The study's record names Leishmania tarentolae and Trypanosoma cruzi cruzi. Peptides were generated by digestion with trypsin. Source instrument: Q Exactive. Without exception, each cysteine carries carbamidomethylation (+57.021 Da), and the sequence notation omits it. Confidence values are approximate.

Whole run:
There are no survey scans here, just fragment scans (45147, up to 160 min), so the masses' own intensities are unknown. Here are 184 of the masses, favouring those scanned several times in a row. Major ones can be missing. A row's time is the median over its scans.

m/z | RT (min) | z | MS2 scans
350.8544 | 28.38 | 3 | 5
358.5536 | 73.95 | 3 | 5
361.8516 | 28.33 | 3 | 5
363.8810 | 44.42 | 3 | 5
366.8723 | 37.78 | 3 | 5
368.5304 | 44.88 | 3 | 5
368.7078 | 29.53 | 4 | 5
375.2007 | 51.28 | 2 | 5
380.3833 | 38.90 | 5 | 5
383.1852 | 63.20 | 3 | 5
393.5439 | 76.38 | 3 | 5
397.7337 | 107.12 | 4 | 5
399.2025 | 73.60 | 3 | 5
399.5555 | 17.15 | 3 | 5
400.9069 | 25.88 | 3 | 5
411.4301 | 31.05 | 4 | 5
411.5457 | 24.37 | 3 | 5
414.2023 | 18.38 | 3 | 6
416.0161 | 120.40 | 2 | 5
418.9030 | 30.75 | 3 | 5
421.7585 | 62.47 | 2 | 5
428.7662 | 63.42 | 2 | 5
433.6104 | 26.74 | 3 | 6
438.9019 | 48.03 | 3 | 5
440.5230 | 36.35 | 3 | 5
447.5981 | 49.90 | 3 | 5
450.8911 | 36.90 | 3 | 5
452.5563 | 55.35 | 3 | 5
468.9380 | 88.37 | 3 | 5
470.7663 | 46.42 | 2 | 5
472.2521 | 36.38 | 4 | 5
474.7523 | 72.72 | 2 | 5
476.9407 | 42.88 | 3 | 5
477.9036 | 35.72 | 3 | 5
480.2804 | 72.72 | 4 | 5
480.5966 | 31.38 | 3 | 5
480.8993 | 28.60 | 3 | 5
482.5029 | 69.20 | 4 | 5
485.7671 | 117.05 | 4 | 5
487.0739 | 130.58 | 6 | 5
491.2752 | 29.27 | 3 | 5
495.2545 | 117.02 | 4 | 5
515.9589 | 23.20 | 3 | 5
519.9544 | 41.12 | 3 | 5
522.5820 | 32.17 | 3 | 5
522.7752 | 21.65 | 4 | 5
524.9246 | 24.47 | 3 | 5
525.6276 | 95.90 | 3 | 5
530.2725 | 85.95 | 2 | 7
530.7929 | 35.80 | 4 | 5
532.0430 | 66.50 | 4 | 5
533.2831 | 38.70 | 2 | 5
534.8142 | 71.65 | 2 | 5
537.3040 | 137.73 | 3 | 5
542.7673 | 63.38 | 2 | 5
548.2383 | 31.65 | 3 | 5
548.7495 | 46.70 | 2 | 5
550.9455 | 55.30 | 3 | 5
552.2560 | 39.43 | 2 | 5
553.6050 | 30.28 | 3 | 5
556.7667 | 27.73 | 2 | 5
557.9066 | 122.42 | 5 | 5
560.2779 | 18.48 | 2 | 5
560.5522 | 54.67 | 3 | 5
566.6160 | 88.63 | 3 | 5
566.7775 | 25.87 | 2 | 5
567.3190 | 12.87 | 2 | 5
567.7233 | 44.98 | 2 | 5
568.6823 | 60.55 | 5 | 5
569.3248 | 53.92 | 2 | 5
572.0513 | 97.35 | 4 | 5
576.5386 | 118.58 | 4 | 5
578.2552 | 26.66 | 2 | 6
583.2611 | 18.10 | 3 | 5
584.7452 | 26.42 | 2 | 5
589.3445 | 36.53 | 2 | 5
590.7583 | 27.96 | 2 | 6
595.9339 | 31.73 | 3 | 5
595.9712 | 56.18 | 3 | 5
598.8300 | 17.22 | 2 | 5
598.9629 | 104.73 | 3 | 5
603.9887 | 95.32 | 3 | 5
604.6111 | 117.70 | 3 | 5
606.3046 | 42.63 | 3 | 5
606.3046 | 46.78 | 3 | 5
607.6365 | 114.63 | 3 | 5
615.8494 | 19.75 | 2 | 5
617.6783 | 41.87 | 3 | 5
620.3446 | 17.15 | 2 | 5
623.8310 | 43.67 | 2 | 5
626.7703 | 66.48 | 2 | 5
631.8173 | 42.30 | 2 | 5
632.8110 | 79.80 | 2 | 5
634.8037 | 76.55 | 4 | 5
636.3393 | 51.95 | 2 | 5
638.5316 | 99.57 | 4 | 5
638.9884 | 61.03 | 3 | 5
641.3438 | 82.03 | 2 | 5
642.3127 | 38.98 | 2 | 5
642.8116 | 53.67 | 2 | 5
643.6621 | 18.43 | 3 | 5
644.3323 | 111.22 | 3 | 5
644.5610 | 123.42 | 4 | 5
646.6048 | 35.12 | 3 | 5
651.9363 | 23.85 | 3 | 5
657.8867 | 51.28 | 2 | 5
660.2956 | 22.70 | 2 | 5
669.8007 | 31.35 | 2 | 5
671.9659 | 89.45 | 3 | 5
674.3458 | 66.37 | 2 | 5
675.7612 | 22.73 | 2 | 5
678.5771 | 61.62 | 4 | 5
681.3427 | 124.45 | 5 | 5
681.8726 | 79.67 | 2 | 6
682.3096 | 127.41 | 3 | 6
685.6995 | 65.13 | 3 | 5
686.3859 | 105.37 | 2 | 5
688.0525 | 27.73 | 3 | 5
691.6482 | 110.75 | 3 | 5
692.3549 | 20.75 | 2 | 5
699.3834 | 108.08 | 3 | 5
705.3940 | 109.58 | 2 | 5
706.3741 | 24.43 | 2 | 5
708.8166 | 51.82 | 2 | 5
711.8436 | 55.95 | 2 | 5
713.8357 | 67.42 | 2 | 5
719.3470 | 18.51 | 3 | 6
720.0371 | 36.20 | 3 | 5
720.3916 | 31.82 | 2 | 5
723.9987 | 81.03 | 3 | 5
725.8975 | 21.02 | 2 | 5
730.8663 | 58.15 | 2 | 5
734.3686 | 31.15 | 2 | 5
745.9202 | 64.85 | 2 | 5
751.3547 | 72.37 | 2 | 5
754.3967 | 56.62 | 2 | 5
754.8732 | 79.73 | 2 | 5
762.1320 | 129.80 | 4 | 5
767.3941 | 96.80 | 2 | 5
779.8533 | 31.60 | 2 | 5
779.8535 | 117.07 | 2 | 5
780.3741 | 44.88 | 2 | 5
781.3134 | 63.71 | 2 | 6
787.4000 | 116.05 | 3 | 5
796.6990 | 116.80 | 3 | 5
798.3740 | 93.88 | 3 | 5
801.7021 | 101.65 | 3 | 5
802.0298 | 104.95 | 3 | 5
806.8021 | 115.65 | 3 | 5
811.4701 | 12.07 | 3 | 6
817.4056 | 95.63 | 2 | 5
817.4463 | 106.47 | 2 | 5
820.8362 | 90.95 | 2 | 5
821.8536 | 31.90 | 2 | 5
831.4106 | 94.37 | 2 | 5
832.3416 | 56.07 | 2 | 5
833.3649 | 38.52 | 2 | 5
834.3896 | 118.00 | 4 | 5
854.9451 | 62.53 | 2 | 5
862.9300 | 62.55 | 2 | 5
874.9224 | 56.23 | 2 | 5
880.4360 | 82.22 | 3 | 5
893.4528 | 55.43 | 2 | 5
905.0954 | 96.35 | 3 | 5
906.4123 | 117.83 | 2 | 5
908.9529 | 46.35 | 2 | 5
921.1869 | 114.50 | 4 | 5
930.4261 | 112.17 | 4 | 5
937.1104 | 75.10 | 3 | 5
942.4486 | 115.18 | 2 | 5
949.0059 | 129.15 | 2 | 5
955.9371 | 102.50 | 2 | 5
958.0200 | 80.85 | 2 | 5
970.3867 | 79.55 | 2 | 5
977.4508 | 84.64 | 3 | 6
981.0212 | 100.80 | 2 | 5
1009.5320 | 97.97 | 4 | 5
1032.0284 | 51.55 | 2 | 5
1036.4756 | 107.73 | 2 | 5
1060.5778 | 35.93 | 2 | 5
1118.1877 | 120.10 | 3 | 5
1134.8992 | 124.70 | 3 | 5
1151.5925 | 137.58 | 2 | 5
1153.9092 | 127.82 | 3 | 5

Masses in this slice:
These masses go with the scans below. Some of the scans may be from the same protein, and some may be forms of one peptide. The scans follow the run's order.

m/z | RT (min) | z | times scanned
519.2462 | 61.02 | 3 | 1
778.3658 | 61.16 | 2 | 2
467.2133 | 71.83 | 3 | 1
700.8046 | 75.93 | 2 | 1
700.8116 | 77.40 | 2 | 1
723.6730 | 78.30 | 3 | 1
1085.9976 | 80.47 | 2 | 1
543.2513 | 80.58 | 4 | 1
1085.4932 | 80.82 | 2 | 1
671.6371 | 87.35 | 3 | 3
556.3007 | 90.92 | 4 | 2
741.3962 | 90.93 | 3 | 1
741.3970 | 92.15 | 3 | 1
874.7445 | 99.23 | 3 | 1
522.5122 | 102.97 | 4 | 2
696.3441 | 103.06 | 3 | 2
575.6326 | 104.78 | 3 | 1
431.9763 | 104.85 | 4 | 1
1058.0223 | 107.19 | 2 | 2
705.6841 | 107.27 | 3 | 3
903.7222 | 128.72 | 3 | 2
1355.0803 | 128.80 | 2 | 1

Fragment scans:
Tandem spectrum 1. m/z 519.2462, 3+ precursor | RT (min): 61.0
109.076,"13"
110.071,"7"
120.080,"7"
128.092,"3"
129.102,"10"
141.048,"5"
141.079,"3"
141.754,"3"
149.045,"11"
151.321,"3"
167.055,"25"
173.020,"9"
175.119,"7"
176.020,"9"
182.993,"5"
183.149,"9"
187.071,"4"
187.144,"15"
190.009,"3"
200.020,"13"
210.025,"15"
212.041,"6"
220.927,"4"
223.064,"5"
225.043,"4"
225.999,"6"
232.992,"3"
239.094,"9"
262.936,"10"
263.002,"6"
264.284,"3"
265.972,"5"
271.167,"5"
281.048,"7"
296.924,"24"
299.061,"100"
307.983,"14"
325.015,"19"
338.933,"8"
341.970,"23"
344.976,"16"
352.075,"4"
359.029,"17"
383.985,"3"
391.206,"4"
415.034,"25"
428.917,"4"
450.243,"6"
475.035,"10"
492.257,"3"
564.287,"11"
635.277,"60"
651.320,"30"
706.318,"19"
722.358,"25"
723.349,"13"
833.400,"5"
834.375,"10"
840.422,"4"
Putative IDs: {"RSFEDAQASNFQR": "99%"}
Identified fragments: 175.119 = y1, 450.243 = y3, 564.287 = y4, 651.320 = y5, 722.358 = y6, 391.206 = b3, 635.277 = b5, 706.318 = b6, 834.375 = b7, 120.080 = F immonium

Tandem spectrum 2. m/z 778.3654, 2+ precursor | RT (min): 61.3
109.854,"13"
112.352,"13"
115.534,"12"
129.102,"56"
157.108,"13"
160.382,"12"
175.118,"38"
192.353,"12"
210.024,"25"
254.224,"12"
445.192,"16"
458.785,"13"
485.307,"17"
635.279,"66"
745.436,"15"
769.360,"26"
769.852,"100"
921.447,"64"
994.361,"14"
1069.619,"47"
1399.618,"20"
Putative IDs: {"RSFEDAQASNFQR": "90%"}
Identified fragments: 175.118 = y1, 921.447 = y8, 1399.618 = y12, 635.279 = b5, 157.108 = y1-H2O, 769.360 = parent-H2O 2+, 769.852 = parent-NH3 2+

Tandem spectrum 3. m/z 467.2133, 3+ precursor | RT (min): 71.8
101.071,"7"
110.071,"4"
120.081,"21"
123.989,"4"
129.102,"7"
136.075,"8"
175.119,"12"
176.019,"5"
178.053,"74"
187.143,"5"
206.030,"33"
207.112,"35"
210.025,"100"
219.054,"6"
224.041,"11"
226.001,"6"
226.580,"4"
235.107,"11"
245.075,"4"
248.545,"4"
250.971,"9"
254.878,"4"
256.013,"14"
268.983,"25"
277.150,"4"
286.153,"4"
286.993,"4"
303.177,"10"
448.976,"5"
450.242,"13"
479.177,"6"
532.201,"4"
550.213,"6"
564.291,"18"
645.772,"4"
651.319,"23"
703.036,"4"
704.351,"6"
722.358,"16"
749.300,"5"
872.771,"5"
Against scan 1, the neutral mass is about 156.10 Da lighter. The peaks in common include scan 1's y1, y3, y4, y5 and y6. Moved by the same mass: scan 1's b3 to 235.107 (b2 here), b5 to 479.177 (b4 here), b6 to 550.213 (b5 here).
Putative IDs: {"SFEDAQASNFQR": "99%"}
Identified fragments: 175.119 = y1, 303.177 = y2, 450.242 = y3, 564.291 = y4, 651.319 = y5, 722.358 = y6, 235.107 = b2, 479.177 = b4, 550.213 = b5, 286.153 = y2-NH3, 704.351 = y6-H2O, 532.201 = b5-H2O, 207.112 = a2, 101.071 = Q immonium, 120.081 = F immonium

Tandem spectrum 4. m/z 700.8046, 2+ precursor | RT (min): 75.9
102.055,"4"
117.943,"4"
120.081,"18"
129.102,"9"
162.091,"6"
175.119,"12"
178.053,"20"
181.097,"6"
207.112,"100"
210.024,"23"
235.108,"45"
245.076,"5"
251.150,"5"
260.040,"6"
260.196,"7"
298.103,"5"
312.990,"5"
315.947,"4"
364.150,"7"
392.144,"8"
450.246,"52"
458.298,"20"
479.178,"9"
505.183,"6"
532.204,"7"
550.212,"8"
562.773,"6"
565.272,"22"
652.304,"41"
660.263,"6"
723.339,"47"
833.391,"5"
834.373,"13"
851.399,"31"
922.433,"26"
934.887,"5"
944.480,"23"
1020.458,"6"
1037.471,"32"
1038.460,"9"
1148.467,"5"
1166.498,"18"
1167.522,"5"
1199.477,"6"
Relative to scan 3, this peptide measures about 0.98 Da heavier. Recurring here: that scan's b2, b4, b5, y1 and y3. Shifted by that mass: that scan's y4 to 565.272, y5 to 652.304, y6 to 723.339.
Putative IDs: {"SFEDAQASN[+0.9840]FQR": "98%"}
Identified fragments: 175.119 = y1, 450.246 = y3, 565.272 = y4, 652.304 = y5, 723.339 = y6, 851.399 = y7, 922.433 = y8, 1037.471 = y9, 1166.498 = y10, 235.108 = b2, 364.150 = b3, 479.178 = b4, 550.212 = b5, 833.391 = y7-H2O, 834.373 = y7-NH3, 532.204 = b5-H2O, 660.263 = b6-H2O, 207.112 = a2, 245.076 = internal ED, 392.144 = internal FED, 102.055 = E immonium, 120.081 = F immonium

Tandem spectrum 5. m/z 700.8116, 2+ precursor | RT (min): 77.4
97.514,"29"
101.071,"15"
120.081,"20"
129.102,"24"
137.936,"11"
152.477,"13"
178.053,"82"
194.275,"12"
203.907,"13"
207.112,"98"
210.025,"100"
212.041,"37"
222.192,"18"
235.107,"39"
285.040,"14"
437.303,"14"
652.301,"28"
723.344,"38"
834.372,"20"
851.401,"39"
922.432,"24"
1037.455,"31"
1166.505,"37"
The same precursor as scan 4. Shared peaks include scan 4's b2, y5, y6, y7, y8, y9 and y10.
Putative IDs: {"SFEDAQASN[+0.9840]FQR": "75%", "SFEDAQASNFQ[+0.9840]R": "10%"}
These differ only in where the modification sits.
Identified fragments (best match): 652.301 = y5, 723.344 = y6, 851.401 = y7, 922.432 = y8, 1037.455 = y9, 1166.505 = y10, 235.107 = b2, 834.372 = y7-NH3, 207.112 = a2, 101.071 = Q immonium, 120.081 = F immonium

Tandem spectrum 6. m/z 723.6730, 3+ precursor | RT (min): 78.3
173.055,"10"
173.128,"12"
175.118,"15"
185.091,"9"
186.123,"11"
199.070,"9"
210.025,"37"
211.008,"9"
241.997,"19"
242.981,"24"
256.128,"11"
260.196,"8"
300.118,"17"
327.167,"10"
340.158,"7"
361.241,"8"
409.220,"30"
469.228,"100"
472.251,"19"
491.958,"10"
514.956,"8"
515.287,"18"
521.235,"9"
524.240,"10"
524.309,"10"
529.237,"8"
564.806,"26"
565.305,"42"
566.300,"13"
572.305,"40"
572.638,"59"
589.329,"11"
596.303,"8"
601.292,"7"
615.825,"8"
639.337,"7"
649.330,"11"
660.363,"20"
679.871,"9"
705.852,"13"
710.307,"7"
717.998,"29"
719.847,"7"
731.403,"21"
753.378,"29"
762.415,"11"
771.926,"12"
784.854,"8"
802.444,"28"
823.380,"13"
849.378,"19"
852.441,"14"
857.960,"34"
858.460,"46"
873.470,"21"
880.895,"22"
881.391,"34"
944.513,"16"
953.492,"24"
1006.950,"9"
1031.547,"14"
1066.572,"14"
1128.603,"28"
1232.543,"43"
Putative IDs: {"RSLDENGFPTDARADDYAR": "90%"}
Identified fragments: 175.118 = y1, 409.220 = y3, 524.240 = y4, 710.307 = y6, 469.228 = y8 2+, 784.854 = y14 2+, 849.378 = y15 2+, 1006.950 = y18 2+, 472.251 = b4, 601.292 = b5, 1232.543 = b11, 823.380 = b15 2+, 880.895 = b16 2+, 717.998 = parent-NH3 3+, 881.391 = b16 2+ isotope

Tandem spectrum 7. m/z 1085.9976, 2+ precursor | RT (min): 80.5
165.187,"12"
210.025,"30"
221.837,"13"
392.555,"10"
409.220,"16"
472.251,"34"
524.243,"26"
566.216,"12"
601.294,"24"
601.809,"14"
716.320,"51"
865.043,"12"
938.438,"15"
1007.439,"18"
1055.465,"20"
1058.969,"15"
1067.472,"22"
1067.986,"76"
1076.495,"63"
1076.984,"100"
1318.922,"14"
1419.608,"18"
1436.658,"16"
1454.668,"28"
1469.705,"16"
Putative IDs: {"RSLDEN[+0.9840]GFPTDARADDYAR isolated at M+1": "80%"}
Identified fragments: 409.220 = y3, 524.243 = y4, 1454.668 = y13, 1007.439 = y18 2+, 472.251 = b4, 601.294 = b5, 716.320 = b6, 1436.658 = y13-H2O, 1076.495 = parent-H2O 2+, 1076.984 = parent-NH3 2+

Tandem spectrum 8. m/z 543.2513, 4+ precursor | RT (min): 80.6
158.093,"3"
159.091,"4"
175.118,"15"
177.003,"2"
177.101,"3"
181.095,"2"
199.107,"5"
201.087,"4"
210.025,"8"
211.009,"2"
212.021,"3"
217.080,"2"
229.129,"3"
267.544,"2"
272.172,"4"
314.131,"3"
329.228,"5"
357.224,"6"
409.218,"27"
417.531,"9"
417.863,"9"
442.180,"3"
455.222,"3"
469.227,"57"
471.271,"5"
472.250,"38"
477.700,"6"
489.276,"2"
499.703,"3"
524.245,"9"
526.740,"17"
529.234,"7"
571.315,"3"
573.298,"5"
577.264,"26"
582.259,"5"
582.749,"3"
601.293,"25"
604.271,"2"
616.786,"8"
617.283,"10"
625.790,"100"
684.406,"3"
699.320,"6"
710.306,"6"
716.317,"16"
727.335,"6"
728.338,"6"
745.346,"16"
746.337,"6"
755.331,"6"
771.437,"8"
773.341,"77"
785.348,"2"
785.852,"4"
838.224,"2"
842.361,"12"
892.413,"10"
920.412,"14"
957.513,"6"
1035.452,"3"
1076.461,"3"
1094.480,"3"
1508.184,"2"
Against scan 6, this peptide measures about 0.98 Da heavier. The peaks in common include scan 6's b4, b5, y1, y3, y4, y6 and y8 2+. Moved by the same mass, divided by the ion's charge: scan 6's y14 2+ to 785.348.
Putative IDs: {"RSLDEN[+0.9840]GFPTDARADDYAR": "99%"}
Identified fragments: 175.118 = y1, 409.218 = y3, 524.245 = y4, 710.306 = y6, 469.227 = y8 2+, 526.740 = y9 2+, 577.264 = y10 2+, 625.790 = y11 2+, 417.531 = y11 3+, 699.320 = y12 2+, 785.348 = y14 2+, 357.224 = b3, 472.250 = b4, 601.293 = b5, 716.317 = b6, 773.341 = b7, 920.412 = b8, 158.093 = y1-NH3, 229.129 = y2-NH3, 1035.452 = y9-NH3, 616.786 = y11-H2O 2+, 455.222 = b4-NH3, 755.331 = b7-H2O, 329.228 = a3, 573.298 = a5, 745.346 = a7, 892.413 = a8, 181.095 = internal PT-H2O, 199.107 = internal PT, 217.080 = internal TD, 314.131 = internal PTD, 417.863 = y11 3+ isotope, 617.283 = y11-H2O 2+ isotope, 785.852 = y14 2+ isotope

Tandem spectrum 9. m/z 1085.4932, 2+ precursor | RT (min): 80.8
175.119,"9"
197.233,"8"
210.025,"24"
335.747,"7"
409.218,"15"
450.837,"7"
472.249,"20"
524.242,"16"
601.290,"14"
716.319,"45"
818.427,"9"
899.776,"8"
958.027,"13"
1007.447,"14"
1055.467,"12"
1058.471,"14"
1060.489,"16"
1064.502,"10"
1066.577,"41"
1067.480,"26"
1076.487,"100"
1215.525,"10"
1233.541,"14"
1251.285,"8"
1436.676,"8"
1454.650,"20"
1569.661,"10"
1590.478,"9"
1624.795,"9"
The same neutral mass as scan 8, at another charge and at about the same time. Recurring here: that scan's b4, b5, b6, y1, y3 and y4.
Putative IDs: {"RSLDEN[+0.9840]GFPTDARADDYAR": "90%"}
Identified fragments: 175.119 = y1, 409.218 = y3, 524.242 = y4, 1454.650 = y13, 1007.447 = y18 2+, 472.249 = b4, 601.290 = b5, 716.319 = b6, 1233.541 = b11, 1436.676 = y13-H2O, 1215.525 = b11-H2O, 1076.487 = parent-H2O 2+

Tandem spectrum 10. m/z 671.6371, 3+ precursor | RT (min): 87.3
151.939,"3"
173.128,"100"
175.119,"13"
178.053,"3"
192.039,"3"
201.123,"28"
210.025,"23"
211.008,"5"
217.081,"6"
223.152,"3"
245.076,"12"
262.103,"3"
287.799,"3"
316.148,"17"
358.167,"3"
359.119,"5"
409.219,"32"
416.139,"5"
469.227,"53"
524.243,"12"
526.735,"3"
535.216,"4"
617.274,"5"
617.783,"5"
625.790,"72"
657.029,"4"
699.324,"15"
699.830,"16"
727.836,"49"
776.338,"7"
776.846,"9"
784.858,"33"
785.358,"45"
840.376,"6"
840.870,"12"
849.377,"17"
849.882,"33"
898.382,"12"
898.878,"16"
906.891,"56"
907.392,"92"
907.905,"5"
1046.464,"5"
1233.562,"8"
Relative to scan 6, the neutral mass is about 156.11 Da lighter. Recurring here: that scan's y1, y3, y4, y8 2+, y14 2+ and y15 2+. Moved by the same mass: scan 6's b4 to 316.148 (b3 here).
Putative IDs: {"SLDENGFPTDARADDYAR": "99%"}
Identified fragments: 175.119 = y1, 409.219 = y3, 524.243 = y4, 469.227 = y8 2+, 526.735 = y9 2+, 625.790 = y11 2+, 699.324 = y12 2+, 727.836 = y13 2+, 784.858 = y14 2+, 849.377 = y15 2+, 906.891 = y16 2+, 201.123 = b2, 316.148 = b3, 617.274 = y11-NH3 2+, 776.338 = y14-NH3 2+, 840.376 = y15-H2O 2+, 840.870 = y15-NH3 2+, 898.382 = y16-NH3 2+, 173.128 = a2, 217.081 = internal TD, 245.076 = internal DE, 359.119 = internal DEN, 416.139 = internal DENG, 699.830 = y12 2+ isotope, 776.846 = y14-NH3 2+ isotope, 785.358 = y14 2+ isotope, 849.882 = y15 2+ isotope, 898.878 = y16-NH3 2+ isotope, 907.392 = y16 2+ isotope

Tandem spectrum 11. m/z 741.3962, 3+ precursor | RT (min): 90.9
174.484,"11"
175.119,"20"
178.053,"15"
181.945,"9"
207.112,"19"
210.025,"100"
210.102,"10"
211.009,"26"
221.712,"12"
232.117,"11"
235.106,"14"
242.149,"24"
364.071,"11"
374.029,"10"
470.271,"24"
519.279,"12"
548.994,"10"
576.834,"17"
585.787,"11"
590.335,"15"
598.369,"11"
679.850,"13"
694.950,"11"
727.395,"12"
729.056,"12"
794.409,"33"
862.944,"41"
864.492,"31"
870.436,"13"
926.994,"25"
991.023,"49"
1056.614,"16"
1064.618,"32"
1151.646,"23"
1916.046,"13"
Putative IDs: {"LQQKHHRDDTVSFQTLLR": "90%"}
Identified fragments: 175.119 = y1, 864.492 = y7, 1064.618 = y9, 794.409 = y13 2+, 862.944 = y14 2+, 926.994 = y15 2+, 991.023 = y16 2+, 242.149 = b2, 679.850 = b11 2+

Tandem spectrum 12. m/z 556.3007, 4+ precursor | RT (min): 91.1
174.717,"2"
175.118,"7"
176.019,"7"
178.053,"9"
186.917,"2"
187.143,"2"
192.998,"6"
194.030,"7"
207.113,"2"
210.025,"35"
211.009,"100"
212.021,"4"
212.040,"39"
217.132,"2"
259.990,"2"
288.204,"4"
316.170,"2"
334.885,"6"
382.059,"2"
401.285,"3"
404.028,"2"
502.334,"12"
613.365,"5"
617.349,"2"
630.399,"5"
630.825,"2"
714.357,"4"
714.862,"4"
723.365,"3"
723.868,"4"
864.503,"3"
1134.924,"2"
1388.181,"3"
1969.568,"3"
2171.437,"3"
Putative IDs: {"LQQKHHRDDTVSFQTLLR": "90%"}
Identified fragments: 175.118 = y1, 288.204 = y2, 401.285 = y3, 502.334 = y4, 630.399 = y5, 864.503 = y7, 723.365 = b12 2+, 613.365 = y5-NH3, 617.349 = b5-H2O, 714.357 = b12-H2O 2+, 714.862 = b12-NH3 2+, 723.868 = b12 2+ isotope

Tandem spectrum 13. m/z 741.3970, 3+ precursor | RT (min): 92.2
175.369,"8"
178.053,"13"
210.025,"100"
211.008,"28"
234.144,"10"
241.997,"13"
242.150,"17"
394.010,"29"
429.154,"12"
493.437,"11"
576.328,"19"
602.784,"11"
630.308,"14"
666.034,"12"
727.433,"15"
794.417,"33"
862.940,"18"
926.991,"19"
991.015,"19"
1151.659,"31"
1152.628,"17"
The same precursor as scan 11. Shared peaks include that scan's b2, y13 2+, y14 2+, y15 2+ and y16 2+.
Putative IDs: {"LQQKHHRDDTVSFQTLLR": "90%"}
Identified fragments: 794.417 = y13 2+, 862.940 = y14 2+, 926.991 = y15 2+, 991.015 = y16 2+, 242.150 = b2, 630.308 = b10 2+

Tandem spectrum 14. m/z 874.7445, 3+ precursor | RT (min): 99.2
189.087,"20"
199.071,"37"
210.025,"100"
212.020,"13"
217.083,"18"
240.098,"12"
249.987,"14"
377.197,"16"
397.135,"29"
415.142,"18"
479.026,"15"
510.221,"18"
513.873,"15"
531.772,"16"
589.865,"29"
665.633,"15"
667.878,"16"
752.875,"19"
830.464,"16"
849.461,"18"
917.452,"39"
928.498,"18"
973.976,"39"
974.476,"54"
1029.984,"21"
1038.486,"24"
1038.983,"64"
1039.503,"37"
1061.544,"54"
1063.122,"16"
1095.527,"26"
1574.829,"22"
Putative IDs: {"ESESLENSLEQGAWPDKKTDMAR isolated at M+1": "50%", "ESESLENSLEQ[+0.9840]GAWPDKKTDMAR": "35%"}
Deamidation and a 13C precursor both add about 1 Da.
Identified fragments (best match): 377.197 = y3, 849.461 = y7, 1061.544 = y9, 973.976 = y17 2+, 217.083 = b2, 1029.984 = y18-NH3 2+, 199.071 = b2-H2O, 415.142 = b4-H2O, 189.087 = a2, 974.476 = y17 2+ isotope

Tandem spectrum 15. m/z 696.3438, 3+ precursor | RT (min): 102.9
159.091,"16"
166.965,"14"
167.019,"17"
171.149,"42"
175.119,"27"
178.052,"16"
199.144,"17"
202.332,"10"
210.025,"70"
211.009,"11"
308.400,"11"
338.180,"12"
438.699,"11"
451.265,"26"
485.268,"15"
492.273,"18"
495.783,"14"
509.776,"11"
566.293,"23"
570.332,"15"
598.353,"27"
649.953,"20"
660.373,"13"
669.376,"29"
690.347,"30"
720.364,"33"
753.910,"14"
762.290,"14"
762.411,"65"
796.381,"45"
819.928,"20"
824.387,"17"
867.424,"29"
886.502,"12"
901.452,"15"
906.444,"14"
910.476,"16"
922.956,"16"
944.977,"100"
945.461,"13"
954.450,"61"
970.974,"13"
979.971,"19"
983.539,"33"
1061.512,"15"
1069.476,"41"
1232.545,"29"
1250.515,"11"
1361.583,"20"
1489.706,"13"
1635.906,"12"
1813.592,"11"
Putative IDs: {"KGIDALKEYDSATEDIYR": "90%"}
Identified fragments: 175.119 = y1, 338.180 = y2, 451.265 = y3, 566.293 = y4, 796.381 = y6, 867.424 = y7, 954.450 = y8, 1069.476 = y9, 1232.545 = y10, 1361.583 = y11, 979.971 = y17 2+, 485.268 = b5, 598.353 = b6, 509.776 = b9 2+, 970.974 = y17-H2O 2+, 690.347 = parent-H2O 3+

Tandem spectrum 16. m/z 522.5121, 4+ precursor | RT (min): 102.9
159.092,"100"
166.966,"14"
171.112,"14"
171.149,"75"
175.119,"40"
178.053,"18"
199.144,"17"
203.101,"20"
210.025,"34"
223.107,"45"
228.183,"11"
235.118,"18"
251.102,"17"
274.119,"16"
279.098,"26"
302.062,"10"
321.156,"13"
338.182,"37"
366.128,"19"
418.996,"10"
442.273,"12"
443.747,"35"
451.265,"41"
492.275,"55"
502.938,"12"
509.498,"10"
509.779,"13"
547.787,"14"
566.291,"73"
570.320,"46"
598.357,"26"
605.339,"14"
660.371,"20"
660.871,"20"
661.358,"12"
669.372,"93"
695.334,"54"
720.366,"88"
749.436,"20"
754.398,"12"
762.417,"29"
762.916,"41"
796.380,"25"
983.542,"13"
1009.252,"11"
Same neutral mass as scan 15, at another charge and at about the same time. Shared peaks include that scan's b6, b9 2+, y1, y2, y3, y4 and y6.
Putative IDs: {"KGIDALKEYDSATEDIYR": "90%"}
Identified fragments: 175.119 = y1, 338.182 = y2, 451.265 = y3, 566.291 = y4, 695.334 = y5, 796.380 = y6, 598.357 = b6, 509.779 = b9 2+, 321.156 = y2-NH3, 366.128 = internal YDS

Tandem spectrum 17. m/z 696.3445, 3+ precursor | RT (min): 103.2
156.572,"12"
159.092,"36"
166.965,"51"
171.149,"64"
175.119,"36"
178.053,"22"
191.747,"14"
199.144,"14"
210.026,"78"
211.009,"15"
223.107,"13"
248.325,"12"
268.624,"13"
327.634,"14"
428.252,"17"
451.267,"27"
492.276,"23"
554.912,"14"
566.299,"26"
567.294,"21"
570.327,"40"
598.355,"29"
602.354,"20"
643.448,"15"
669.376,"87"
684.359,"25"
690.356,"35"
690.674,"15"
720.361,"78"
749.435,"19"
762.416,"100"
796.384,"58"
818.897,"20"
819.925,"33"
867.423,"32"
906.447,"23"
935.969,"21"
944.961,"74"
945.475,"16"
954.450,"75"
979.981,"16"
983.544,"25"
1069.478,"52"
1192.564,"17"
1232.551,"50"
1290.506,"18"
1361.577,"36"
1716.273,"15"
Same precursor as scan 15 and at about the same time. The peaks in common include scan 15's y4, y6, y7, y8, y9, y10, y11 and y17 2+.
Putative IDs: {"KGIDALKEYDSATEDIYR": "90%"}
Identified fragments: 175.119 = y1, 451.267 = y3, 566.299 = y4, 796.384 = y6, 867.423 = y7, 954.450 = y8, 1069.478 = y9, 1232.551 = y10, 1361.577 = y11, 979.981 = y17 2+, 598.355 = b6, 428.252 = b8 2+, 567.294 = b10 2+, 818.897 = b15 2+, 690.356 = parent-H2O 3+, 690.674 = parent-NH3 3+

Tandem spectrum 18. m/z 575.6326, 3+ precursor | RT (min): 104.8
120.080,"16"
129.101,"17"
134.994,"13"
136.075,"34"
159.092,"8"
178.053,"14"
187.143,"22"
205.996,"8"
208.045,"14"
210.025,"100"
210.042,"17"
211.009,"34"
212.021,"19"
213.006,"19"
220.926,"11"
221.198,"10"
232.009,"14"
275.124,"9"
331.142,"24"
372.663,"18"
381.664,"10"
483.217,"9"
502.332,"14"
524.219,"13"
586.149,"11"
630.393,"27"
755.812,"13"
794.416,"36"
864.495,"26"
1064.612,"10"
Compared with scan 11, this peptide measures about 497.29 Da lighter. Shared peaks include that scan's y7, y9 and y13 2+.
Putative IDs: {"HHRDDTVSFQTLLR": "99%"}
Identified fragments: 502.332 = y4, 630.393 = y5, 864.495 = y7, 1064.612 = y9, 794.416 = y13 2+, 275.124 = b2, 331.142 = b5 2+, 381.664 = b6 2+, 372.663 = b6-H2O 2+, 524.219 = internal HRDD, 120.080 = F immonium

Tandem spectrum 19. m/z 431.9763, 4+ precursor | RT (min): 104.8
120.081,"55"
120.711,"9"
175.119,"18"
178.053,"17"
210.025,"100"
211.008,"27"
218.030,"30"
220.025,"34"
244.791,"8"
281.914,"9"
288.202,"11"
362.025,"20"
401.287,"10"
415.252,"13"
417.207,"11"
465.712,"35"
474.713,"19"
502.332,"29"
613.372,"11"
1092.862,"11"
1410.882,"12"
Relative to scan 12, the neutral mass is about 497.30 Da lighter. Shared peaks include scan 12's y1, y2, y3 and y4. Shifted by that mass, divided by the ion's charge: scan 12's b12 2+ to 474.713 (b8 2+ here).
Putative IDs: {"HHRDDTVSFQTLLR": "90%"}
Identified fragments: 175.119 = y1, 288.202 = y2, 401.287 = y3, 502.332 = y4, 474.713 = b8 2+, 613.372 = y5-NH3, 465.712 = b8-H2O 2+, 120.081 = F immonium

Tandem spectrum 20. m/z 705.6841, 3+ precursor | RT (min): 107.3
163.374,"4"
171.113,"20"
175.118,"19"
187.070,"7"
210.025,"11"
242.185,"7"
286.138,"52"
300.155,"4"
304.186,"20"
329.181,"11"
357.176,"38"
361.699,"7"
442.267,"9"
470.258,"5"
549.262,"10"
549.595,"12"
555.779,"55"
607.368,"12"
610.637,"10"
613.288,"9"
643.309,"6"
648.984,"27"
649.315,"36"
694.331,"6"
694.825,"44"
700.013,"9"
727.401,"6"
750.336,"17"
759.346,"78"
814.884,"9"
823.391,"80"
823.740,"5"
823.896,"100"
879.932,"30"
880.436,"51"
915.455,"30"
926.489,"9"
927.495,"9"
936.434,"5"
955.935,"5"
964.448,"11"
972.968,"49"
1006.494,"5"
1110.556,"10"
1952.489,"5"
Putative IDs: {"GIDALKEYDSATEDIYRR": "99%"}
Identified fragments: 175.118 = y1, 607.368 = y4, 304.186 = y4 2+, 361.699 = y5 2+, 1110.556 = y9, 555.779 = y9 2+, 613.288 = y10 2+, 694.825 = y11 2+, 759.346 = y12 2+, 823.391 = y13 2+, 879.932 = y14 2+, 915.455 = y15 2+, 610.637 = y15 3+, 972.968 = y16 2+, 648.984 = y16 3+, 171.113 = b2, 286.138 = b3, 357.176 = b4, 470.258 = b5, 727.401 = b7, 1006.494 = y8-NH3, 750.336 = y12-H2O 2+, 814.884 = y13-NH3 2+, 964.448 = y16-NH3 2+, 329.181 = a4, 442.267 = a5, 700.013 = parent-NH3 3+, 187.070 = internal DA, 242.185 = internal LK, 300.155 = internal IDA, 649.315 = y16 3+ isotope, 823.896 = y13 2+ isotope, 880.436 = y14 2+ isotope

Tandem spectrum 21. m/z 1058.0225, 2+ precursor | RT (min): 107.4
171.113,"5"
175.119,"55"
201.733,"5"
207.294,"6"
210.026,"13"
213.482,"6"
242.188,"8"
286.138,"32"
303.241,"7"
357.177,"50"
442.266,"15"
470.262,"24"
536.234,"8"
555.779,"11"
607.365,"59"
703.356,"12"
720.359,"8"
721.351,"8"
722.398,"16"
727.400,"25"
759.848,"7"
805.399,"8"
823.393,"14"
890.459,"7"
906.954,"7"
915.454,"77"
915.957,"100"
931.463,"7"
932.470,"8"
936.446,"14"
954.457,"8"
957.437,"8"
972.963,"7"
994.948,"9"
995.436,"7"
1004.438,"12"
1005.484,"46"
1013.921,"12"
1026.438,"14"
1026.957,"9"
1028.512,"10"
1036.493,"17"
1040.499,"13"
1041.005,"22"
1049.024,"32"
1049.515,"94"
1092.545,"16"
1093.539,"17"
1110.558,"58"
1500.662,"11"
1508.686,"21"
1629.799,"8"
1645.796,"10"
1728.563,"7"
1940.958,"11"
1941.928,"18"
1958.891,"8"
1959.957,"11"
The same neutral mass as scan 20, in a different charge state and at about the same time. The peaks in common include scan 20's b7, y1, y4, y9, y9 2+, y13 2+, y15 2+ and y16 2+.
Putative IDs: {"GIDALKEYDSATEDIYRR": "99%"}
Identified fragments: 175.119 = y1, 607.365 = y4, 722.398 = y5, 1110.558 = y9, 555.779 = y9 2+, 1645.796 = y13, 823.393 = y13 2+, 915.454 = y15 2+, 972.963 = y16 2+, 171.113 = b2, 286.138 = b3, 357.177 = b4, 470.262 = b5, 727.400 = b7, 890.459 = b8, 1005.484 = b9, 1508.686 = b14, 1940.958 = b17, 1092.545 = y9-H2O, 1093.539 = y9-NH3, 1500.662 = y12-NH3, 906.954 = y15-NH3 2+, 442.266 = a5, 1049.024 = parent-H2O 2+, 1049.515 = parent-NH3 2+, 242.188 = internal LK, 536.234 = internal KEYD, 915.957 = y15 2+ isotope

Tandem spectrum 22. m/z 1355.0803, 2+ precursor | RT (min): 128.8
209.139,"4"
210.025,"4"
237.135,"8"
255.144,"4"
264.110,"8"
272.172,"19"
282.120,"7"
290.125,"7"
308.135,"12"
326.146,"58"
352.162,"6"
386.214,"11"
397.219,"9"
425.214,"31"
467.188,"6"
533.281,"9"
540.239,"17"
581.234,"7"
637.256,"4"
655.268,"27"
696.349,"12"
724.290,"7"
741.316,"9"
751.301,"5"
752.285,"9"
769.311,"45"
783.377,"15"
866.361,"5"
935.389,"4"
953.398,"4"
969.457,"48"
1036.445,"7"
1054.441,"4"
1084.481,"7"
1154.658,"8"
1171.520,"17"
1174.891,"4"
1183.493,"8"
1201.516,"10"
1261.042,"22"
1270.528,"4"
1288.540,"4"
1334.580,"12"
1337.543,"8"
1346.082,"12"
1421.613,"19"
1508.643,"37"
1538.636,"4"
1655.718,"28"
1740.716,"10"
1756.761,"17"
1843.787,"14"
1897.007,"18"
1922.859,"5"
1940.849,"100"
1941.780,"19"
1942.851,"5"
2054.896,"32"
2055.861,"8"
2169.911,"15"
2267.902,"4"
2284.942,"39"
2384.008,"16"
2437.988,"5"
Putative IDs: {"STHVDDNPSTFSSYSDWSYFNPR": "99%"}
Identified fragments: 272.172 = y2, 386.214 = y3, 533.281 = y4, 696.349 = y5, 783.377 = y6, 969.457 = y7, 1084.481 = y8, 1171.520 = y9, 1334.580 = y10, 1421.613 = y11, 1508.643 = y12, 1655.718 = y13, 1756.761 = y14, 1843.787 = y15, 1940.849 = y16, 2054.896 = y17, 2169.911 = y18, 2284.942 = y19, 2384.008 = y20, 1261.042 = y21 2+, 326.146 = b3, 425.214 = b4, 540.239 = b5, 655.268 = b6, 769.311 = b7, 866.361 = b8, 953.398 = b9, 1054.441 = b10, 1201.516 = b11, 1288.540 = b12, 1538.636 = b14, 1740.716 = b16, 2437.988 = b21, 255.144 = y2-NH3, 2267.902 = y19-NH3, 308.135 = b3-H2O, 637.256 = b6-H2O, 751.301 = b7-H2O, 752.285 = b7-NH3, 935.389 = b9-H2O, 1036.445 = b10-H2O, 1183.493 = b11-H2O, 1270.528 = b12-H2O, 397.219 = a4, 741.316 = a7, 1346.082 = parent-H2O 2+, 209.139 = internal HV-CO, 237.135 = internal HV, 352.162 = internal HVD, 467.188 = internal HVDD

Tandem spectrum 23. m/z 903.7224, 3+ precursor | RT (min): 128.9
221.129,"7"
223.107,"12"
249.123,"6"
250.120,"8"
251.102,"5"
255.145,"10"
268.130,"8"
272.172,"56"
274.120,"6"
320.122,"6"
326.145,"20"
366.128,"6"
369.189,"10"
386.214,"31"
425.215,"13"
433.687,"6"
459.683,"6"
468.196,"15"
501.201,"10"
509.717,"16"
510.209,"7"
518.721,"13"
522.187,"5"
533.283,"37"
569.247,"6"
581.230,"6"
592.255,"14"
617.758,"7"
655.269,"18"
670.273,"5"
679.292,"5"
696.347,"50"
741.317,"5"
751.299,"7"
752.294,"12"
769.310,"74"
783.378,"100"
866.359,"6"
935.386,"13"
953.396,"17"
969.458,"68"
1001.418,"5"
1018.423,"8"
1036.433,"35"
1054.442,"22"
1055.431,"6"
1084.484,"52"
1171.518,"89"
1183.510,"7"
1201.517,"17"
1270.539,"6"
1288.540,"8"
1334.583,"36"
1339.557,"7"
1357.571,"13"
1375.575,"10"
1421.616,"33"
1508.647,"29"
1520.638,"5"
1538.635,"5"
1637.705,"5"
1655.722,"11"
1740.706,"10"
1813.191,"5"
Same neutral mass as scan 22, at another charge and at about the same time. Shared peaks include that scan's y6, y7, y8, y9, y10, y11, y12 and y13.
Putative IDs: {"STHVDDNPSTFSSYSDWSYFNPR": "99%"}
Identified fragments: 272.172 = y2, 386.214 = y3, 533.283 = y4, 696.347 = y5, 783.378 = y6, 969.458 = y7, 1084.484 = y8, 1171.518 = y9, 1334.583 = y10, 1421.616 = y11, 1508.647 = y12, 1655.722 = y13, 326.145 = b3, 425.215 = b4, 655.269 = b6, 769.310 = b7, 866.359 = b8, 433.687 = b8 2+, 953.396 = b9, 1054.442 = b10, 1201.517 = b11, 1288.540 = b12, 1375.575 = b13, 1538.635 = b14, 1740.706 = b16, 255.145 = y2-NH3, 369.189 = y3-NH3, 1637.705 = y13-H2O, 751.299 = b7-H2O, 935.386 = b9-H2O, 468.196 = b9-H2O 2+, 1036.433 = b10-H2O, 518.721 = b10-H2O 2+, 1183.510 = b11-H2O, 592.255 = b11-H2O 2+, 1270.539 = b12-H2O, 1357.571 = b13-H2O, 679.292 = b13-H2O 2+, 1520.638 = b14-H2O, 741.317 = a7, 221.129 = internal TF-CO, 223.107 = internal SY-CO, 249.123 = internal TF, 251.102 = internal SY, 274.120 = internal WS, 366.128 = internal YSD

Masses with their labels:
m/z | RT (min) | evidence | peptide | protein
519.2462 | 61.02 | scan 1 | RSFEDAQASNFQR | Mitochondrial SSU ribosomal protein (A0A7J6YC73)
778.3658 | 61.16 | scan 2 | RSFEDAQASNFQR | Mitochondrial SSU ribosomal protein (A0A7J6YC73)
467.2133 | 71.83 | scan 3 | SFEDAQASNFQR | Mitochondrial SSU ribosomal protein (A0A7J6YC73)
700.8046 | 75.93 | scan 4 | SFEDAQASN[+0.9840]FQR | Mitochondrial SSU ribosomal protein (A0A7J6YC73)
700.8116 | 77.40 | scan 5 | SFEDAQASN[+0.9840]FQR (site uncertain) | Mitochondrial SSU ribosomal protein (A0A7J6YC73)
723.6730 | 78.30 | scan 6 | RSLDENGFPTDARADDYAR | Mitochondrial SSU ribosomal protein (A0A7J6YC73)
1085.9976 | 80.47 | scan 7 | RSLDEN[+0.9840]GFPTDARADDYAR isolated at M+1 (uncertain) | Mitochondrial SSU ribosomal protein (A0A7J6YC73), if the peptide is right
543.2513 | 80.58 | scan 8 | RSLDEN[+0.9840]GFPTDARADDYAR | Mitochondrial SSU ribosomal protein (A0A7J6YC73)
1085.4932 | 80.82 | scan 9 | RSLDEN[+0.9840]GFPTDARADDYAR | Mitochondrial SSU ribosomal protein (A0A7J6YC73)
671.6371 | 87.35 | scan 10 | SLDENGFPTDARADDYAR | Mitochondrial SSU ribosomal protein (A0A7J6YC73)
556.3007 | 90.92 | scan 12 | LQQKHHRDDTVSFQTLLR | Mitochondrial SSU ribosomal protein (A0A7J6YC73)
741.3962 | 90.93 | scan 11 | LQQKHHRDDTVSFQTLLR | Mitochondrial SSU ribosomal protein (A0A7J6YC73)
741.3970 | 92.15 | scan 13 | LQQKHHRDDTVSFQTLLR | Mitochondrial SSU ribosomal protein (A0A7J6YC73)
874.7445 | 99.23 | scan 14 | ESESLENSLEQGAWPDKKTDMAR isolated at M+1 (uncertain) | Mitochondrial SSU ribosomal protein (A0A7J6YC73)
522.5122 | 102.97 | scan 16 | KGIDALKEYDSATEDIYR | Mitochondrial SSU ribosomal protein (A0A7J6YC73)
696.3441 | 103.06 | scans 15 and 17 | KGIDALKEYDSATEDIYR | Mitochondrial SSU ribosomal protein (A0A7J6YC73)
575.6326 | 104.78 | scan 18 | HHRDDTVSFQTLLR | Mitochondrial SSU ribosomal protein (A0A7J6YC73)
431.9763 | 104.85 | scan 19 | HHRDDTVSFQTLLR | Mitochondrial SSU ribosomal protein (A0A7J6YC73)
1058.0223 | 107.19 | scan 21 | GIDALKEYDSATEDIYRR | Mitochondrial SSU ribosomal protein (A0A7J6YC73)
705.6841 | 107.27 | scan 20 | GIDALKEYDSATEDIYRR | Mitochondrial SSU ribosomal protein (A0A7J6YC73)
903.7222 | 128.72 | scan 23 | STHVDDNPSTFSSYSDWSYFNPR | Mitochondrial SSU ribosomal protein (A0A7J6YC73)
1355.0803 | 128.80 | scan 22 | STHVDDNPSTFSSYSDWSYFNPR | Mitochondrial SSU ribosomal protein (A0A7J6YC73)

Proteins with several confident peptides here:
- Scans 1, 2, 3, 4, 5, 6, 8, 9, 10, 11, 12, 13, 14, 15, 16, 17, 18, 19, 20, 21, 22 and 23: 10 peptides of Mitochondrial SSU ribosomal protein (ECC02_002768, A0A7J6YC73, Trypanosoma cruzi). These scans cover residues 464-504, 517-547, 651-673 and 684-702 of its 714 residues. Scan 7 may belong here too.